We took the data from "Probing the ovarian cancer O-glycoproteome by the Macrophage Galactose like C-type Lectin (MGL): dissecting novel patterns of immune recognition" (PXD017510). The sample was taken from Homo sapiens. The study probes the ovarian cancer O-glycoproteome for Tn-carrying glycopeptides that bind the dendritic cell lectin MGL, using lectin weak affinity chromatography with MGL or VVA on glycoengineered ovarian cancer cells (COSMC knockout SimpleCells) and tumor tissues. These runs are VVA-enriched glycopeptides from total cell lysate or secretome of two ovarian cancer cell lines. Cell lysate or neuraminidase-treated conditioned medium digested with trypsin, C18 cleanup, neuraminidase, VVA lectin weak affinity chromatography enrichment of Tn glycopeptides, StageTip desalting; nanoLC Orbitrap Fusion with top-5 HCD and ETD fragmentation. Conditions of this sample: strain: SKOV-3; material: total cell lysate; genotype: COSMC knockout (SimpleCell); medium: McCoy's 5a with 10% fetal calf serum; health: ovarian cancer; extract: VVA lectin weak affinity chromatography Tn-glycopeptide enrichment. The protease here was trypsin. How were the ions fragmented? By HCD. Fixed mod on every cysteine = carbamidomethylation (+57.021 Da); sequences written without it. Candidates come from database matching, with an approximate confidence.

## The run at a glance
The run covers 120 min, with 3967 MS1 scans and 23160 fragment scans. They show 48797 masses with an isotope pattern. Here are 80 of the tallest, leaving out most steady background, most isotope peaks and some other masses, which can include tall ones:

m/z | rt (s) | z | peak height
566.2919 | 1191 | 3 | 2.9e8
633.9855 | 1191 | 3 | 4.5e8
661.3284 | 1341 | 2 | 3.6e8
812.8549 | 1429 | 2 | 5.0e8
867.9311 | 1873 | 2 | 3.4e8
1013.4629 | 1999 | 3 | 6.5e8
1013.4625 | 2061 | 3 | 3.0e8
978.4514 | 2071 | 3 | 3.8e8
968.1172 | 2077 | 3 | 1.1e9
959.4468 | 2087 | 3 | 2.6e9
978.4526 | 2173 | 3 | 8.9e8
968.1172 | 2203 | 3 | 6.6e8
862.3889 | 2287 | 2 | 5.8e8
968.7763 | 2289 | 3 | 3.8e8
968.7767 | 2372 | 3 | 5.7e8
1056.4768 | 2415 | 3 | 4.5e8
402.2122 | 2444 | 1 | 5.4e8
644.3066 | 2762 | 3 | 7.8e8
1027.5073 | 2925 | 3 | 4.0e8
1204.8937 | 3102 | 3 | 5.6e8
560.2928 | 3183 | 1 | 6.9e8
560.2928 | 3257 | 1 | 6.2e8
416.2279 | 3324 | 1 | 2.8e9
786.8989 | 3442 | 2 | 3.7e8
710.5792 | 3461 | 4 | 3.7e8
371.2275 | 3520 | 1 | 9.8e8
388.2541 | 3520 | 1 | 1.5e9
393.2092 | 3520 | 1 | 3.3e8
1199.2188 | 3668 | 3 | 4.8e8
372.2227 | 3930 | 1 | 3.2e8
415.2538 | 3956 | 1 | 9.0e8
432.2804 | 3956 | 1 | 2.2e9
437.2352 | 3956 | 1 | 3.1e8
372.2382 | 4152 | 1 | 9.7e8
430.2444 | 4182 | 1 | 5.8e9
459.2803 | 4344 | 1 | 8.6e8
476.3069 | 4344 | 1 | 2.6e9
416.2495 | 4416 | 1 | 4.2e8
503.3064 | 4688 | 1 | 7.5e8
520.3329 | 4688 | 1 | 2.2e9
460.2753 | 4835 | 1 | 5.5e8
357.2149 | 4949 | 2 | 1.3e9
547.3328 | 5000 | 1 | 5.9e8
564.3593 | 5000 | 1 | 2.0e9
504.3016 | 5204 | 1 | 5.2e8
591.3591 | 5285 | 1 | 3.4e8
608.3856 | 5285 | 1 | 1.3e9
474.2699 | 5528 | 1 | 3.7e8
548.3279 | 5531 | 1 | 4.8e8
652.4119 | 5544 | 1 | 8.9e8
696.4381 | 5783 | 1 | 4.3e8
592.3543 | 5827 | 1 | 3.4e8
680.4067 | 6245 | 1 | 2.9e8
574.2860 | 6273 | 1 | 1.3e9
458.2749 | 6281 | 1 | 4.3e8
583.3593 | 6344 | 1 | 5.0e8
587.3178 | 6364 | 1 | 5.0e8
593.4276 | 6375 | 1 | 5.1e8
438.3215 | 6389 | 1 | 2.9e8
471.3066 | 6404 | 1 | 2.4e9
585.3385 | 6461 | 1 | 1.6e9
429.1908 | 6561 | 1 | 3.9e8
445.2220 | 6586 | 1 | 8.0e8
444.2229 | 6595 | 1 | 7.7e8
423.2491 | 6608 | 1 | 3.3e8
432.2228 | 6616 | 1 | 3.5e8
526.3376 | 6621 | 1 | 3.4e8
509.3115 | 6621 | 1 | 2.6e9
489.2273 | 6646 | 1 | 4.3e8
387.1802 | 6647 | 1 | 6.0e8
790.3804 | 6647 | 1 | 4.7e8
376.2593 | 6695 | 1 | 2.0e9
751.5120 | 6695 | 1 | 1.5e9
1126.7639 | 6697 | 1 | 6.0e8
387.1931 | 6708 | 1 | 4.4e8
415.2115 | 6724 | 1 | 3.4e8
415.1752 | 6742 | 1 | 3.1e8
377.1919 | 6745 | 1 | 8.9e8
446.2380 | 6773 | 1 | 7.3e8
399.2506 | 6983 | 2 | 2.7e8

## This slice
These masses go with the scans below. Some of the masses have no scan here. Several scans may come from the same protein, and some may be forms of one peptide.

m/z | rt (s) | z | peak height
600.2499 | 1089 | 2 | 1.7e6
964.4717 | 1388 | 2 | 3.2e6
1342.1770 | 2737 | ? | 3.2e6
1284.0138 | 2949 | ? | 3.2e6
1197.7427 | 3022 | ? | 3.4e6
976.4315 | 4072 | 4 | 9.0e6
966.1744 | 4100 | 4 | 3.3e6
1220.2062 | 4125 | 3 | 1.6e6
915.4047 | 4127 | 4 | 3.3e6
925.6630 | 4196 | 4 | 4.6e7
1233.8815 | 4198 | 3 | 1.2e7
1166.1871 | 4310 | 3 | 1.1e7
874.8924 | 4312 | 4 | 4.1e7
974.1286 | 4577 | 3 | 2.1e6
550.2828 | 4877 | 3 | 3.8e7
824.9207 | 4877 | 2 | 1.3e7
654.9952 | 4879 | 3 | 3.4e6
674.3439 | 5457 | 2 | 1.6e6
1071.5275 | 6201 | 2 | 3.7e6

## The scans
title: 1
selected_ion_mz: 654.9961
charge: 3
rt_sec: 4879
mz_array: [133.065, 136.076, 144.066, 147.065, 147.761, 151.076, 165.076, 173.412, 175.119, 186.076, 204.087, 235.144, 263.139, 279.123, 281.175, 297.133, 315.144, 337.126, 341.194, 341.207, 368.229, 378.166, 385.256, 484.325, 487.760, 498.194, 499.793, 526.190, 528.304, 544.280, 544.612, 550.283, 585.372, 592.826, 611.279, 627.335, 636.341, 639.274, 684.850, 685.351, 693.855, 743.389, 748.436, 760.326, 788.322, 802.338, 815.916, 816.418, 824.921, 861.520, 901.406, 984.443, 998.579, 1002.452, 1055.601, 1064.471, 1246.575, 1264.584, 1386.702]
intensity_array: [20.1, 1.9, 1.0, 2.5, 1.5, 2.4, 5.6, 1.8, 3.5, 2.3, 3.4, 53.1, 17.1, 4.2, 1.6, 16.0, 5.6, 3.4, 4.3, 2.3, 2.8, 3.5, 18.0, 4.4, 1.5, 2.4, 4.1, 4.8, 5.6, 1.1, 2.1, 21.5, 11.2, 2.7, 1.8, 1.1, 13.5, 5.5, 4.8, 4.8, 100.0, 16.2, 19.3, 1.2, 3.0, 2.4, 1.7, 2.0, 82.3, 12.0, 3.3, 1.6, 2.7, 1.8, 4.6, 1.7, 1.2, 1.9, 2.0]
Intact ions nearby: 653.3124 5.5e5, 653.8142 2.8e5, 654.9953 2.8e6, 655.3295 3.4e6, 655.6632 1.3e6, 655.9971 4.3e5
Matched peaks: 136.076 (Y immonium), 235.144 (a2), 263.139 (b2), 378.166 (b3), 760.326 (a7), 788.322 (b7), 815.916 (b14^2), 816.418 (b14^2+i), 901.406 (b8), 1064.471 (b9), 1246.575 (b11-18), 1264.584 (b11)
Ranked matches:
  YVDSEGHLYTVPIREQG	50%
Source protein: Caveolin-1 (CAV1, Q03135), if the peptide is right

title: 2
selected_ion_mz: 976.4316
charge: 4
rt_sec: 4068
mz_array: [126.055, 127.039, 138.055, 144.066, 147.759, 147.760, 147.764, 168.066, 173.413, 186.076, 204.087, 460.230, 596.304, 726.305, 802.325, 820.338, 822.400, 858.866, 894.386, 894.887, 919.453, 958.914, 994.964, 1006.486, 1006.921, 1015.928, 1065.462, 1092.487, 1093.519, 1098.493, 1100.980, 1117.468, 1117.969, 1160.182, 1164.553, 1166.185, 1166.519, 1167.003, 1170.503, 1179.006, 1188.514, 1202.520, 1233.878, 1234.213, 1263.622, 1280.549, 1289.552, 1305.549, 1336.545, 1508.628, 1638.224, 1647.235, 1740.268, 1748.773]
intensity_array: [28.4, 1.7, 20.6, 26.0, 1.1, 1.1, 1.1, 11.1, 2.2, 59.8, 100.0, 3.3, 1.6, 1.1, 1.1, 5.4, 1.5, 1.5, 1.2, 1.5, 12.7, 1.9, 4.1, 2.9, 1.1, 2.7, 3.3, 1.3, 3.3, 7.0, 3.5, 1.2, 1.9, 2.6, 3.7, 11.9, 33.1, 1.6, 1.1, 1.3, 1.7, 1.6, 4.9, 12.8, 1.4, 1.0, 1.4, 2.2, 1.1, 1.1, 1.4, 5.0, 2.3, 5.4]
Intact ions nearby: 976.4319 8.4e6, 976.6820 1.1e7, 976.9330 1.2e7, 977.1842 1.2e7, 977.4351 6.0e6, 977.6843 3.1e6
Matched peaks: no assignments
Ranked matches: no reliable match

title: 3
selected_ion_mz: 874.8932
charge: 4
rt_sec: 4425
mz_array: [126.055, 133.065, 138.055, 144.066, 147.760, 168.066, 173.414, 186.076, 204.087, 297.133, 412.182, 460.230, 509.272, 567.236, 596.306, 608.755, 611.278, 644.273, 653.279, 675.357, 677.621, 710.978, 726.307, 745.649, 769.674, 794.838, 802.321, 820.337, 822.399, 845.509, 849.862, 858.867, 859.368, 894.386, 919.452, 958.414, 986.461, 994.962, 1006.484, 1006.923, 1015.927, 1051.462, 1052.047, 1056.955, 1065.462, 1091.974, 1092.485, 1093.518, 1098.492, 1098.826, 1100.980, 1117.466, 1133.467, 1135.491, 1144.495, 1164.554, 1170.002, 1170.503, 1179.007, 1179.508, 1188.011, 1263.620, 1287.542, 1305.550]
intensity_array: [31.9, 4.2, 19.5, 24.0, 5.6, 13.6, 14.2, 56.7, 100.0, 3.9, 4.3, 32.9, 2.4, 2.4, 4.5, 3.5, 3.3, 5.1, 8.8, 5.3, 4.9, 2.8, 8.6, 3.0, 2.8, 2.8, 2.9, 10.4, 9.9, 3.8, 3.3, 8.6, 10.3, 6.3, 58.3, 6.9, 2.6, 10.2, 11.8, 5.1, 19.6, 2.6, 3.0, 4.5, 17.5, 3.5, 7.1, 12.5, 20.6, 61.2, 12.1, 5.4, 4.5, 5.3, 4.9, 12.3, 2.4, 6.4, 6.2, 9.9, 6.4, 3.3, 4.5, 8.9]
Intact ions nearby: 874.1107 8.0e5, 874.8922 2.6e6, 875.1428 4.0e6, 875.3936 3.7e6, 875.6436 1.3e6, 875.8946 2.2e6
Matched peaks: 138.055 (oxonium HexNAc fragment), 144.066 (oxonium HexNAc fragment), 168.066 (oxonium HexNAc-2H2O), 186.076 (oxonium HexNAc-H2O), 204.087 (oxonium HexNAc), 412.182 (int. PGEQ), 460.230 (y8^2), 509.272 (y4), 567.236 (b10^2), 596.306 (y5), 608.755 (b11-18^2), 611.278 (int. PGEQAQ), 644.273 (b12-18^2), 653.279 (b12^2), 677.621 (b19^3), 794.838 (b15^2), 802.321 (b7-18), 820.337 (b7), 822.399 (y7), 849.862 (b16-18^2), 858.867 (b16^2), 859.368 (b16^2+i), 894.386 (b17^2), 919.452 (y8), 958.414 (b18^2), 994.962 (y19^2), 1006.484 (y9), 1006.923 (b19-18^2), 1015.927 (b19^2), 1056.955 (b20-17^2), 1065.462 (b20^2), 1091.974 (b21-18^2), 1092.485 (b21-18^2+i), 1093.518 (y10), 1098.492 (Y0^3), 1098.826 (Y0^3+i), 1100.980 (b21^2), 1133.467 (b10), 1135.491 (b22-18^2), 1144.495 (b22^2), 1164.554 (y11), 1179.007 (b23-18^2), 1179.508 (b23-17^2), 1188.011 (b23^2), 1263.620 (y12), 1287.542 (b12-18), 1305.550 (b12)
Ranked matches:
  EFHHGPDPTDTAPGEQAQDVASSPPESSFQK and O-linked sugar of composition HexNAc1 (+203.079 Da), position not fixed by the fragments	90%
Source protein: Endoplasmic reticulum resident protein 44 (ERP44, Q9BS26)

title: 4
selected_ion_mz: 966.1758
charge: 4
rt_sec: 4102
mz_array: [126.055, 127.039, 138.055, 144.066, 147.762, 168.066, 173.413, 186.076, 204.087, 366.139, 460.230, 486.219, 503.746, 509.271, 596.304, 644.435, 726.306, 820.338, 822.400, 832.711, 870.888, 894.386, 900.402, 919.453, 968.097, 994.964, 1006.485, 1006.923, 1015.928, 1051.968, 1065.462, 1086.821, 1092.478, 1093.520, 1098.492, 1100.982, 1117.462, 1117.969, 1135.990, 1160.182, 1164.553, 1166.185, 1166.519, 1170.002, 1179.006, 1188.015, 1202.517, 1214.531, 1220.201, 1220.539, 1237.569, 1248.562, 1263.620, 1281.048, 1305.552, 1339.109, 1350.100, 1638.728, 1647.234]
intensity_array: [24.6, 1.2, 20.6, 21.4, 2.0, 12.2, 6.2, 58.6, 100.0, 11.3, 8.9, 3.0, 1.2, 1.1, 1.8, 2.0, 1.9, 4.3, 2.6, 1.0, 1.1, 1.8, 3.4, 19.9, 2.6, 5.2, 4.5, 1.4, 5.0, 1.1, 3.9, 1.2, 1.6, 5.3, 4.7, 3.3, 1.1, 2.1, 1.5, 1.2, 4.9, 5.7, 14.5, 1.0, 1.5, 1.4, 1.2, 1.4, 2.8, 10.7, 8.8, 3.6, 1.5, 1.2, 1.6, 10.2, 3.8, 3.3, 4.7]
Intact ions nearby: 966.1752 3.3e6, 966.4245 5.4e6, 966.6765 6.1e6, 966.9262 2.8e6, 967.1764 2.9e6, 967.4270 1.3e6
Matched peaks: no assignments
Ranked matches: no peptide assigned

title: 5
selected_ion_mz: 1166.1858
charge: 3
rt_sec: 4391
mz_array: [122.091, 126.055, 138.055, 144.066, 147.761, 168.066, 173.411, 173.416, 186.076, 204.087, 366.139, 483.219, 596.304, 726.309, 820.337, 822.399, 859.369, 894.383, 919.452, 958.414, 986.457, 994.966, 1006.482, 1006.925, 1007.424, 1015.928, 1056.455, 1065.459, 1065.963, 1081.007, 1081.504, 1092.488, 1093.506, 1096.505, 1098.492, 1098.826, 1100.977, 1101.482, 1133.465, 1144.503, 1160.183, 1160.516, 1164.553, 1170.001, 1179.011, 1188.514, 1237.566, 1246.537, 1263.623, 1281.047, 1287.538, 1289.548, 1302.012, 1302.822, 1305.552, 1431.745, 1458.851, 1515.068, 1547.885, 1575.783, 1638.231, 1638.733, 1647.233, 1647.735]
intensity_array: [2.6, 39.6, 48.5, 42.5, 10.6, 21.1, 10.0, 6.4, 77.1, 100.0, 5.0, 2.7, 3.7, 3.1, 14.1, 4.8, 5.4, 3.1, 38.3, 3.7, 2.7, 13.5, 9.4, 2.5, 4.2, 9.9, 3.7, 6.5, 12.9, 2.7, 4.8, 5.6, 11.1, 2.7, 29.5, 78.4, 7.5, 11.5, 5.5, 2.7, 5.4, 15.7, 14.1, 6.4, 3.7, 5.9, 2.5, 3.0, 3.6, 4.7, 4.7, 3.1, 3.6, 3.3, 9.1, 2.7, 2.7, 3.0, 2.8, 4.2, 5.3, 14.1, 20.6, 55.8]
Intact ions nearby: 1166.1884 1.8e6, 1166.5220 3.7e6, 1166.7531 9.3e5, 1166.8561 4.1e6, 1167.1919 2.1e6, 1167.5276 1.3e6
Matched peaks: no assignments
Ranked matches: none found

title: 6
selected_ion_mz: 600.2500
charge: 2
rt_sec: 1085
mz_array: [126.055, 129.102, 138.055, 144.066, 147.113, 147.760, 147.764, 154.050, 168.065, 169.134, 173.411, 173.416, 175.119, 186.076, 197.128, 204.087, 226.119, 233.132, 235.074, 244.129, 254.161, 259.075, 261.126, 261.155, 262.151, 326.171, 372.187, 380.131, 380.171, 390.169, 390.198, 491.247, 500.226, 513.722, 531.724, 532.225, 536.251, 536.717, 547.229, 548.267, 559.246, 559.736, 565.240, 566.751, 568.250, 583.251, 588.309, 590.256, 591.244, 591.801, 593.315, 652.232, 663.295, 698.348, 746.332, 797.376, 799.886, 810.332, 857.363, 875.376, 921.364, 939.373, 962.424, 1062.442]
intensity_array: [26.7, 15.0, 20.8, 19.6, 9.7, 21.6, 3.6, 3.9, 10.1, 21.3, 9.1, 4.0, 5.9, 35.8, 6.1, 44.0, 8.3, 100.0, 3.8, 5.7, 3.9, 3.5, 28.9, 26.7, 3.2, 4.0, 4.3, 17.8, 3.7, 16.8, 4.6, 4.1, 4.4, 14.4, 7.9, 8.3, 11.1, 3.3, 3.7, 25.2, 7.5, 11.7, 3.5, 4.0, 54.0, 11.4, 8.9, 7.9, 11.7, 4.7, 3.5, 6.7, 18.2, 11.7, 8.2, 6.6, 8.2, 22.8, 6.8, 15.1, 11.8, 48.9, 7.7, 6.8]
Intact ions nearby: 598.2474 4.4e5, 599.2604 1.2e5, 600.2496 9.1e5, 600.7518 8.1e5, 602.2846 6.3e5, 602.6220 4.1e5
Matched peaks: 129.102 (y1-18), 147.113 (y1), 197.128 (b2-64), 233.132 (a2), 244.129 (y2-17), 261.126 (b2), 261.155 (y2), 326.171 (b3-64), 372.187 (y3-18), 390.169 (b3), 390.198 (y3), 491.247 (y4), 548.267 (y5), 568.250 (precursor-64^2), 591.244 (precursor-18^2), 652.232 (b5), 663.295 (y6), 746.332 (y7-64), 810.332 (y7), 875.376 (y8-64), 921.364 (y8-18), 939.373 (y8)
Ranked matches:
  M[+15.9949]IEM[+15.9949]DGTENK	99%
Source protein: Alpha-enolase (ENO1, P06733)

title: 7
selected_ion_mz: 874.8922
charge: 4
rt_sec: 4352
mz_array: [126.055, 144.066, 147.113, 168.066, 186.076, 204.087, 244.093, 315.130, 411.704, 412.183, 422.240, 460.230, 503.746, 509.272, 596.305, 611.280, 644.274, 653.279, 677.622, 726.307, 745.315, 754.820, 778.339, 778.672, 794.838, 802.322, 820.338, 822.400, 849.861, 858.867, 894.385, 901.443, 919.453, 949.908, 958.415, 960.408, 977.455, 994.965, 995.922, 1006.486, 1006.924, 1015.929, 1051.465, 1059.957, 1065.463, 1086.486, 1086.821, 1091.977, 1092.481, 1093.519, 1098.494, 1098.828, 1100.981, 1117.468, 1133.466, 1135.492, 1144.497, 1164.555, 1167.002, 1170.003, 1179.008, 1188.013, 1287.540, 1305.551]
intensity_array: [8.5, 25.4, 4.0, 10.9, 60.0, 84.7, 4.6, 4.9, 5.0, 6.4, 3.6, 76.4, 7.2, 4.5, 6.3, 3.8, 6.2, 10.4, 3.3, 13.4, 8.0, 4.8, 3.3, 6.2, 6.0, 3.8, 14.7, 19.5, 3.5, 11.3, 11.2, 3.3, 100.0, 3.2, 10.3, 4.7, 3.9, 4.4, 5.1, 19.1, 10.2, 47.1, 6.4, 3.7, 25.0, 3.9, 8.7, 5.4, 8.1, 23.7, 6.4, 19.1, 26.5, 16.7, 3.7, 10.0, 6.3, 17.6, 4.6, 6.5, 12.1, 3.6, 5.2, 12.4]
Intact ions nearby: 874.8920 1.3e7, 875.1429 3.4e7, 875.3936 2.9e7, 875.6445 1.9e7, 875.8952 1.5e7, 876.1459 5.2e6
Matched peaks: no assignments
Ranked matches: unknown

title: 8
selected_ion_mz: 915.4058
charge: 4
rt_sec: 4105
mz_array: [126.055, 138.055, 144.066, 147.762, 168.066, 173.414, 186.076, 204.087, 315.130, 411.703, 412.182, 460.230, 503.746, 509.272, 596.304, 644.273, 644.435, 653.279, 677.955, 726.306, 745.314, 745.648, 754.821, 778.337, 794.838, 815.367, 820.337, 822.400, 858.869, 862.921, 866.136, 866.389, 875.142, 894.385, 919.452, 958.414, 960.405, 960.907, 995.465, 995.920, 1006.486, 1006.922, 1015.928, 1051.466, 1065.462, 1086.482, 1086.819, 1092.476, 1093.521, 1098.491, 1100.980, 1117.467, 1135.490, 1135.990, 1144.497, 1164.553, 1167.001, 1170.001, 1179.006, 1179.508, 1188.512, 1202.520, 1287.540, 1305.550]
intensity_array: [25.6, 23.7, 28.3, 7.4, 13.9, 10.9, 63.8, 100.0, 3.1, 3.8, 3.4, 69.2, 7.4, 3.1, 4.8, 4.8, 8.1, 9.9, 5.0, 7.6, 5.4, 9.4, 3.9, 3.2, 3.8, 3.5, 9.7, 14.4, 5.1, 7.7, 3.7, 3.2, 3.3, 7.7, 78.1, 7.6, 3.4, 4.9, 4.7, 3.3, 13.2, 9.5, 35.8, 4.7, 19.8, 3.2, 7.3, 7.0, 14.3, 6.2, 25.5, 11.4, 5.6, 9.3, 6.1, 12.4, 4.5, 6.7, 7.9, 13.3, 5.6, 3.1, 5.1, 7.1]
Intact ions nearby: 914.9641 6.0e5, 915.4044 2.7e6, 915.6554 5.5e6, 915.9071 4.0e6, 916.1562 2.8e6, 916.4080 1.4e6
Matched peaks: 138.055 (oxonium HexNAc fragment), 144.066 (oxonium HexNAc fragment), 168.066 (oxonium HexNAc-2H2O), 186.076 (oxonium HexNAc-H2O), 204.087 (oxonium HexNAc), 315.130 (int. GEQ), 411.703 (y7^2), 412.182 (int. PGEQ), 460.230 (y8^2), 503.746 (y9^2), 509.272 (y4), 596.304 (y5), 644.273 (b12-18^2), 653.279 (b12^2), 794.838 (b15^2), 820.337 (b7), 822.400 (y7), 858.869 (b16^2), 894.385 (b17^2), 919.452 (y8), 958.414 (b18^2), 1006.486 (y9), 1006.922 (b19-18^2), 1015.928 (b19^2), 1065.462 (b20^2), 1092.476 (b21-17^2), 1093.521 (y10), 1098.491 (Y0^3), 1100.980 (b21^2), 1135.490 (b22-18^2), 1135.990 (b22-17^2), 1144.497 (b22^2), 1164.553 (y11), 1179.006 (b23-18^2), 1179.508 (b23-17^2), 1287.540 (b12-18), 1305.550 (b12)
Ranked matches:
  EFHHGPDPTDTAPGEQAQDVASSPPESSFQK and O-linked sugar of composition HexNAc1Hex1 (+365.132 Da), position not fixed by the fragments	90%
Source protein: Endoplasmic reticulum resident protein 44 (ERP44, Q9BS26)

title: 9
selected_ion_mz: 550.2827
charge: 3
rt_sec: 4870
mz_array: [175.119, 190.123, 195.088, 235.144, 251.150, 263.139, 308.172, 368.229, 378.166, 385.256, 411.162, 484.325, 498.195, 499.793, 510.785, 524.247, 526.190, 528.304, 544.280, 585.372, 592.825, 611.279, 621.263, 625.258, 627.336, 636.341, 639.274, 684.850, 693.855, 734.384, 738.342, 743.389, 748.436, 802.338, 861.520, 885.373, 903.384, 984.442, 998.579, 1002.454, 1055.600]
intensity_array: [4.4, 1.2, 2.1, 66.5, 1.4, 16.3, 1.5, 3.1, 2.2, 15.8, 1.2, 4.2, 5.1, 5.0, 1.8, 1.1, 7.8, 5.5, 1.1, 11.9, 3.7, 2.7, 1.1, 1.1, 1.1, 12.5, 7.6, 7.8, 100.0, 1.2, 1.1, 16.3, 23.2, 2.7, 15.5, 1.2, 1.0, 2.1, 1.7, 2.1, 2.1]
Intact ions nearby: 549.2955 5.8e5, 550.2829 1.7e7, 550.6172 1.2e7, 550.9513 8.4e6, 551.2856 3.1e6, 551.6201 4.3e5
Matched peaks: 175.119 (y1), 195.088 (int. GH), 235.144 (a2), 251.150 (int. HL), 263.139 (b2), 308.172 (int. GHL), 368.229 (y3-17), 378.166 (b3), 385.256 (y3), 411.162 (int. SEGH), 484.325 (y4), 499.793 (y8^2), 528.304 (y9^2), 544.280 (precursor-18^3), 585.372 (y5), 592.825 (y10^2), 627.336 (y11-18^2), 636.341 (y11^2), 684.850 (y12-18^2), 693.855 (y12^2), 734.384 (y13-18^2), 743.389 (y13^2), 748.436 (y6), 861.520 (y7), 998.579 (y8), 1055.600 (y9)
Ranked matches:
  YVDSEGHLYTVPIR	99%
Source protein: Caveolin-1 (CAV1, Q03135)

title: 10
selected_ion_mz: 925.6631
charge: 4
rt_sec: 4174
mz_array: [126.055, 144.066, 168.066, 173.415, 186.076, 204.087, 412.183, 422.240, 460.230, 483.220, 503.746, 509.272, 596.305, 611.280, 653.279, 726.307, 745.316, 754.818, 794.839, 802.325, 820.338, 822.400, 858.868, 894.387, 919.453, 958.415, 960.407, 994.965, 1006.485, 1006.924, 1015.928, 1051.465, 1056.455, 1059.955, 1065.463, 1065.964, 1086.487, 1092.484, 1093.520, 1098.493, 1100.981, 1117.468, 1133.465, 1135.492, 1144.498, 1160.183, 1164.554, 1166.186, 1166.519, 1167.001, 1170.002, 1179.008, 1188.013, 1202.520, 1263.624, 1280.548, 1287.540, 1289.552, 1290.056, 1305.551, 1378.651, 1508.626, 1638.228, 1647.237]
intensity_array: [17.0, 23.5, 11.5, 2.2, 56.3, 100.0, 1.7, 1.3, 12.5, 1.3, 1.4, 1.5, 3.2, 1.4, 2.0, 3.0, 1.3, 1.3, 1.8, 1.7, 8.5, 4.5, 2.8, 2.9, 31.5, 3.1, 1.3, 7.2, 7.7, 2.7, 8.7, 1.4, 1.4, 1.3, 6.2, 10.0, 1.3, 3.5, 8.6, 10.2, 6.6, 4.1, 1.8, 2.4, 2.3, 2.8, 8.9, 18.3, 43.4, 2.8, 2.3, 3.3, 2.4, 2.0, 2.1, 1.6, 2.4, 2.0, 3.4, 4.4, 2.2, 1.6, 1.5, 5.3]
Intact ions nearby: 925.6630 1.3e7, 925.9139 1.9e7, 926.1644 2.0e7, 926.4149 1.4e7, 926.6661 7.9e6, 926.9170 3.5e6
Matched peaks: no assignments
Ranked matches: not identified

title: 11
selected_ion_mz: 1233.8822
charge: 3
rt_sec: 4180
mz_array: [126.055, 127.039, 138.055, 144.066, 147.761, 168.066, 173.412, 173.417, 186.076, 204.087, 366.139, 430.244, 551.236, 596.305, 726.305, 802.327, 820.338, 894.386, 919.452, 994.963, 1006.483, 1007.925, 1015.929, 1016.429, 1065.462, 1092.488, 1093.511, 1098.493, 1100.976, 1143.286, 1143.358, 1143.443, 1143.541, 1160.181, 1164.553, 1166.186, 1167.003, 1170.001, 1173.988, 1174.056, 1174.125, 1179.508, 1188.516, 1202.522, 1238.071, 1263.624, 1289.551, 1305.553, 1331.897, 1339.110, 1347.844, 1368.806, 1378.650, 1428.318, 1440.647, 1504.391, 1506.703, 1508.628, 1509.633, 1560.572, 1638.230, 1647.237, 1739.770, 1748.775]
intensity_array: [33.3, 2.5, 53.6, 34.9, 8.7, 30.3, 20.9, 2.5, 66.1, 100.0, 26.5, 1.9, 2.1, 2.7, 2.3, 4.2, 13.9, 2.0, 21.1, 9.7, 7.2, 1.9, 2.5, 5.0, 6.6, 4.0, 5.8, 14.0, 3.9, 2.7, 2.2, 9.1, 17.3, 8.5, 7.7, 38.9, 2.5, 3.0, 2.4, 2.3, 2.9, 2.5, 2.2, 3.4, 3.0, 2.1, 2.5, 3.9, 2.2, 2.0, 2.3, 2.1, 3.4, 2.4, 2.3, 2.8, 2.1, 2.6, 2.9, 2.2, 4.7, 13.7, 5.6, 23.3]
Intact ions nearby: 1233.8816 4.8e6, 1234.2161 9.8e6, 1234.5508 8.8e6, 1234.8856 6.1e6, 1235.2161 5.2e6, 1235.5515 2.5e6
Matched peaks: 551.236 (b4), 596.305 (y5), 802.327 (b7-18), 820.338 (b7), 919.452 (y8), 994.963 (y19^2), 1006.483 (y9), 1093.511 (y10), 1164.553 (y11), 1263.624 (y12), 1378.650 (y13), 1440.647 (y24^2), 1506.703 (y14)
Ranked matches:
  EFHHGPDPT[+203.0794]DT[+203.0794]APGEQAQDVASSPPESSFQK	40%
Source protein: Endoplasmic reticulum resident protein 44 (ERP44, Q9BS26), if the peptide is right

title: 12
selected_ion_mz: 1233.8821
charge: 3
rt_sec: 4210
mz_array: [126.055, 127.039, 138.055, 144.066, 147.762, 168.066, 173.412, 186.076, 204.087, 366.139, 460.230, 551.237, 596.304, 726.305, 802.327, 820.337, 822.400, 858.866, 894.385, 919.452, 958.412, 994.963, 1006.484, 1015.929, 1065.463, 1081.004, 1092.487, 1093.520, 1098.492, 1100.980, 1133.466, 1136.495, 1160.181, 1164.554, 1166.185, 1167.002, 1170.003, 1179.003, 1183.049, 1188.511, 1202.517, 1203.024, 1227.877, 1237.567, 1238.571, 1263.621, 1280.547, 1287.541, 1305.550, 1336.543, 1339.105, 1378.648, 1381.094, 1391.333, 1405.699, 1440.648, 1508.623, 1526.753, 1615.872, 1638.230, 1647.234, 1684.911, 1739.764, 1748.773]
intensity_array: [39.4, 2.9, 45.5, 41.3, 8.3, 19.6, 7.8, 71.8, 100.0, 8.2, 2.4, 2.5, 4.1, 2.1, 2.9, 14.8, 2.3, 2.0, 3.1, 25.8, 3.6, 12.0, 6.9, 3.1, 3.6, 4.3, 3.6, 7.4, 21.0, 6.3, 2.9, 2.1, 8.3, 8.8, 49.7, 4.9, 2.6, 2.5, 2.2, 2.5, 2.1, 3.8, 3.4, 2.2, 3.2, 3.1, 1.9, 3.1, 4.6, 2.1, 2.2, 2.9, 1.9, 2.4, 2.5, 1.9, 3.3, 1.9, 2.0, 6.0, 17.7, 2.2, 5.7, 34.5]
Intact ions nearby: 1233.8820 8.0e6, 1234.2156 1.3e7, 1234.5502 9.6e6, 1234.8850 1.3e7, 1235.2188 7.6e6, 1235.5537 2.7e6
Matched peaks: 460.230 (y8^2), 551.237 (b4), 596.304 (y5), 802.327 (b7-18), 820.337 (b7), 822.400 (y7), 858.866 (b16^2), 894.385 (b17^2), 919.452 (y8), 958.412 (b18^2), 1015.929 (b19^2), 1065.463 (b20^2), 1100.980 (b21^2), 1133.466 (b10), 1227.877 (precursor-18^3), 1287.541 (b12-18), 1305.550 (b12), 1440.648 (y24^2)
Ranked matches:
  EFHHGPDPTDTAPGEQAQDVAS[+203.0794]S[+203.0794]PPESSFQK	20%
  EFHHGPDPT[+203.0794]DT[+203.0794]APGEQAQDVASSPPESSFQK	20%
These differ only in where the modification sits.
Source protein: Endoplasmic reticulum resident protein 44 (ERP44, Q9BS26), if the peptide is right

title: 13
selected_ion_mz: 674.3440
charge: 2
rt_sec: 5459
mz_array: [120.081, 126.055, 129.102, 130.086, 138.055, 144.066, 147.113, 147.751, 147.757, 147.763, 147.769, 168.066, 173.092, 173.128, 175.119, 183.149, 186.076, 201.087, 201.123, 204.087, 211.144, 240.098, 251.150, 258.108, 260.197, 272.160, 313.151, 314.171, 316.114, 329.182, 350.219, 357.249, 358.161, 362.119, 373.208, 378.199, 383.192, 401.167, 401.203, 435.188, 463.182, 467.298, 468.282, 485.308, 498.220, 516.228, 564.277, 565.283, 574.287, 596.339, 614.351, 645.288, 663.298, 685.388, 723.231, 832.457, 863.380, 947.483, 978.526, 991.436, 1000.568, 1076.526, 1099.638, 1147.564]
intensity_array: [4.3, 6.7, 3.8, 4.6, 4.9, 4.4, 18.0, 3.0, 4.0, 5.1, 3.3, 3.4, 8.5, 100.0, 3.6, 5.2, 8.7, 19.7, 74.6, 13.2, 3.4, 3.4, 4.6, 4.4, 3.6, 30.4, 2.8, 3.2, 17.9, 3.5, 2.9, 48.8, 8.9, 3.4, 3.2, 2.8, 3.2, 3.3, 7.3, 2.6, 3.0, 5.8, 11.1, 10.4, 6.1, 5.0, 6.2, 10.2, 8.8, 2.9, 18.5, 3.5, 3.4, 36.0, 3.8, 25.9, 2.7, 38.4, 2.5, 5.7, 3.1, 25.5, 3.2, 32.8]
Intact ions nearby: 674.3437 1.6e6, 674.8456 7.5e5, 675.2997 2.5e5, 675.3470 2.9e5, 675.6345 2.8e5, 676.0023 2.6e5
Matched peaks: 120.081 (F immonium), 129.102 (y1-18), 130.086 (y1-17), 147.113 (y1), 173.092 (int. AE-28), 173.128 (a2), 183.149 (int. PI-28), 201.087 (int. AE), 201.123 (b2), 211.144 (int. PI), 240.098 (int. EQ-18), 258.108 (int. EQ), 260.197 (y2), 272.160 (b3), 314.171 (int. LAE), 316.114 (int. AED), 357.249 (y3), 373.208 (a4), 383.192 (b4-18), 401.203 (b4), 463.182 (int. AEDF), 467.298 (y4-18), 468.282 (y4-17), 485.308 (y4), 498.220 (b5-18), 516.228 (b5), 565.283 (y10-18^2), 574.287 (y10^2), 596.339 (y5-18), 614.351 (y5), 645.288 (b6-18), 663.298 (b6), 685.388 (y6), 832.457 (y7), 863.380 (b8), 947.483 (y8), 991.436 (b9), 1076.526 (y9), 1147.564 (y10)
Ranked matches:
  SLAEDFAEQPIK	99%
Source protein: Hypoxia up-regulated protein 1 (HYOU1, Q9Y4L1)

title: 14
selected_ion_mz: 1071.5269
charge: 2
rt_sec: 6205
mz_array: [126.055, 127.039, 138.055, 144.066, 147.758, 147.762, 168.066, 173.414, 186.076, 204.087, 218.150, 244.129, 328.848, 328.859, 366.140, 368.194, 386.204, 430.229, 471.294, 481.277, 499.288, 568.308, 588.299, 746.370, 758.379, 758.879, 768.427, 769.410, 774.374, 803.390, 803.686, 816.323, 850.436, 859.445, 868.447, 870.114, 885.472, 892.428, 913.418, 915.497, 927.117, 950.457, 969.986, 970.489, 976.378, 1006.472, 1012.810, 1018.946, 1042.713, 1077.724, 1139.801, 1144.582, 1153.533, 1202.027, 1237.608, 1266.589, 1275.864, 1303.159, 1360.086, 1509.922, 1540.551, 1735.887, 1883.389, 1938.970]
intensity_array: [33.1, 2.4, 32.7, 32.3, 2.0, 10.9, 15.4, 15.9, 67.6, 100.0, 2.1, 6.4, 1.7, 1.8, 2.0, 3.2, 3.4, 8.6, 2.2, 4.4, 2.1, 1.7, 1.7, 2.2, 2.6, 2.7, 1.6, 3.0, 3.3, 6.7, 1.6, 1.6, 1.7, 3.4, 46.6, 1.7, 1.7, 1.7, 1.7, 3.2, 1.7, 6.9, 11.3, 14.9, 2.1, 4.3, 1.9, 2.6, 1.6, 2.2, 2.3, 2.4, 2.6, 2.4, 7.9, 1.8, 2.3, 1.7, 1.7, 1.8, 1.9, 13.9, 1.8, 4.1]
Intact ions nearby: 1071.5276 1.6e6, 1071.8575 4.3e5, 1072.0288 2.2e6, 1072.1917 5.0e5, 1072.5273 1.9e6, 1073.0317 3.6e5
Matched peaks: 218.150 (y2), 368.194 (b4-18), 386.204 (b4), 430.229 (y4), 471.294 (a5), 481.277 (b5-18), 499.288 (b5), 568.308 (b6-18), 892.428 (y7), 1006.472 (y9), 1153.533 (y10)
Ranked matches:
  LGNTISS[+203.0794]LFGGGTT[+203.0794]PDAK	15%
  LGNTISS[+203.0794]LFGGGT[+203.0794]TPDAK	15%
  LGNTIS[+203.0794]S[+203.0794]LFGGGTTPDAK	5%
These differ only in where the modification sits.
Source protein: Hypoxia up-regulated protein 1 (HYOU1, Q9Y4L1), if the peptide is right

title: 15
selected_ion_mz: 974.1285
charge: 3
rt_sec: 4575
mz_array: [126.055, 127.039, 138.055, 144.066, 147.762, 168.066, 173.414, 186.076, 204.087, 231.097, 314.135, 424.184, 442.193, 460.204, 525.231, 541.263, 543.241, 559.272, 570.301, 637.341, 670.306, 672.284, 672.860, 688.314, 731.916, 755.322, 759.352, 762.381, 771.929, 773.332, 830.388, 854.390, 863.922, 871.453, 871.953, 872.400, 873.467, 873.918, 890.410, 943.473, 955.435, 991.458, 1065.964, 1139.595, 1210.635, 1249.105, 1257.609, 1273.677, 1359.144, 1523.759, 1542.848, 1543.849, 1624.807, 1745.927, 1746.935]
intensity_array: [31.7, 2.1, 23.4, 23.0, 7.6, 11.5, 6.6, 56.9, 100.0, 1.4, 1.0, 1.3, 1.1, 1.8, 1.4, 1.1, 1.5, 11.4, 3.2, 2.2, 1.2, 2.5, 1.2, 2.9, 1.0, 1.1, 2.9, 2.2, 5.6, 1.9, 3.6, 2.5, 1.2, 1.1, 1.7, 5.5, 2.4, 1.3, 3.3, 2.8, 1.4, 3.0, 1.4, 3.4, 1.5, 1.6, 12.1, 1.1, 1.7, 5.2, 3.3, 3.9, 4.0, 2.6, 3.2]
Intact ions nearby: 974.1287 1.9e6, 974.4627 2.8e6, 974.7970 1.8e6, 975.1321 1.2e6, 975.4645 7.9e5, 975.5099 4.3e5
Matched peaks: 138.055 (oxonium HexNAc fragment), 144.066 (oxonium HexNAc fragment), 168.066 (oxonium HexNAc-2H2O), 186.076 (oxonium HexNAc-H2O), 204.087 (oxonium HexNAc), 231.097 (b2), 314.135 (b3-18), 442.193 (b5-18), 460.204 (b5), 541.263 (y5-18), 543.241 (b6-18), 559.272 (y5), 570.301 (y11^2), 670.306 (y6-18), 672.284 (b7-18), 688.314 (y6), 759.352 (y7), 762.381 (y15^2), 773.332 (b8-18), 830.388 (y8), 872.400 (b9-18), 890.410 (b9), 943.473 (y9), 991.458 (b10), 1139.595 (y11), 1210.635 (y12), 1257.609 (Y0^2), 1359.144 (Y1^2), 1523.759 (y15), 1624.807 (y16)
Ranked matches:
  TETGATETVTPSEAPVLAAEPEADK + O-linked sugar of composition HexNAc2 (+406.159 Da) (site open)	90%
Source protein: Thioredoxin domain-containing protein 5 (TXNDC5, Q8NBS9)

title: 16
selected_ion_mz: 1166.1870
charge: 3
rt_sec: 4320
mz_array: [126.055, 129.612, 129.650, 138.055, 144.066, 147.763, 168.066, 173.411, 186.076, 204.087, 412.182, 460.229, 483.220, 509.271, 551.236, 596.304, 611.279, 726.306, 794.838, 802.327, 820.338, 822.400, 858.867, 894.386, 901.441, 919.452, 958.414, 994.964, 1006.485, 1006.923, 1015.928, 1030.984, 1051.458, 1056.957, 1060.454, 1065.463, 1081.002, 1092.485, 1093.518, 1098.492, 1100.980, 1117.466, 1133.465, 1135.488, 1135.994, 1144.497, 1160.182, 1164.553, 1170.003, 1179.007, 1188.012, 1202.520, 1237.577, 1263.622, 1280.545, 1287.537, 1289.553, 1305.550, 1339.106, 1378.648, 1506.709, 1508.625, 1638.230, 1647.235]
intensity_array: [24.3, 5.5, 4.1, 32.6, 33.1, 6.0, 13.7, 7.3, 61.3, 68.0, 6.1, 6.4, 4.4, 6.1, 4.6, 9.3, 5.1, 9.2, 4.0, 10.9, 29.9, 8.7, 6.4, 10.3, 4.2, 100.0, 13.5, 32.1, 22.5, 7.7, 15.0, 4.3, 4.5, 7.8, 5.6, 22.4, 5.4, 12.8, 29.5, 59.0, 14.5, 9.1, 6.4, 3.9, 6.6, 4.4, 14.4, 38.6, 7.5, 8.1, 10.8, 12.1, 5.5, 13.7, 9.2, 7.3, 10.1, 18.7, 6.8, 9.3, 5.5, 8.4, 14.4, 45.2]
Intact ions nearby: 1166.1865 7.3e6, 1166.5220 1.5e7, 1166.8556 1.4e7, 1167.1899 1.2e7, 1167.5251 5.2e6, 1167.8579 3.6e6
Matched peaks: no assignments
Ranked matches: no peptide assigned

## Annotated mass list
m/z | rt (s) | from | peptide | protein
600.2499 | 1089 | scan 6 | M[+15.9949]IEM[+15.9949]DGTENK | ENO1
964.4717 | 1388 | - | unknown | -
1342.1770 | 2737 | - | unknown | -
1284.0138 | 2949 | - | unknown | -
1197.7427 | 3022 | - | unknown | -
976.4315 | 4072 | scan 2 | unknown | -
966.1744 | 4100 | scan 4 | unknown | -
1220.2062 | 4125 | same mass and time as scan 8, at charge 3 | EFHHGPDPTDTAPGEQAQDVASSPPESSFQK, carrying O-linked sugar of composition HexNAc1Hex1 (+365.132 Da) at an undetermined site | ERP44
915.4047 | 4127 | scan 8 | EFHHGPDPTDTAPGEQAQDVASSPPESSFQK with O-linked sugar of composition HexNAc1Hex1 (+365.132 Da) (unlocalised) | ERP44
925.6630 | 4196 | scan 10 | unknown | -
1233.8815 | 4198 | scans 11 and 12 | EFHHGPDPT[+203.0794]DT[+203.0794]APGEQAQDVASSPPESSFQK (only a guess) | ERP44, if the peptide is right
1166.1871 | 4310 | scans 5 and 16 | unknown | -
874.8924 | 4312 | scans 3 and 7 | EFHHGPDPTDTAPGEQAQDVASSPPESSFQK plus O-linked sugar of composition HexNAc1 (+203.079 Da), site not determined | ERP44
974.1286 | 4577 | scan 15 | TETGATETVTPSEAPVLAAEPEADK and O-linked sugar of composition HexNAc2 (+406.159 Da), position not fixed by the fragments | TXNDC5
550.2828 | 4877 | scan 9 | YVDSEGHLYTVPIR | CAV1
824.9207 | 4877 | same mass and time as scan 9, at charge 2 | YVDSEGHLYTVPIR | CAV1
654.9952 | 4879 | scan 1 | YVDSEGHLYTVPIREQG (uncertain) | CAV1, if the peptide is right
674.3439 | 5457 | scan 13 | SLAEDFAEQPIK | HYOU1
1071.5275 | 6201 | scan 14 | LGNTISS[+203.0794]LFGGGTT[+203.0794]PDAK (only a guess) | HYOU1, if the peptide is right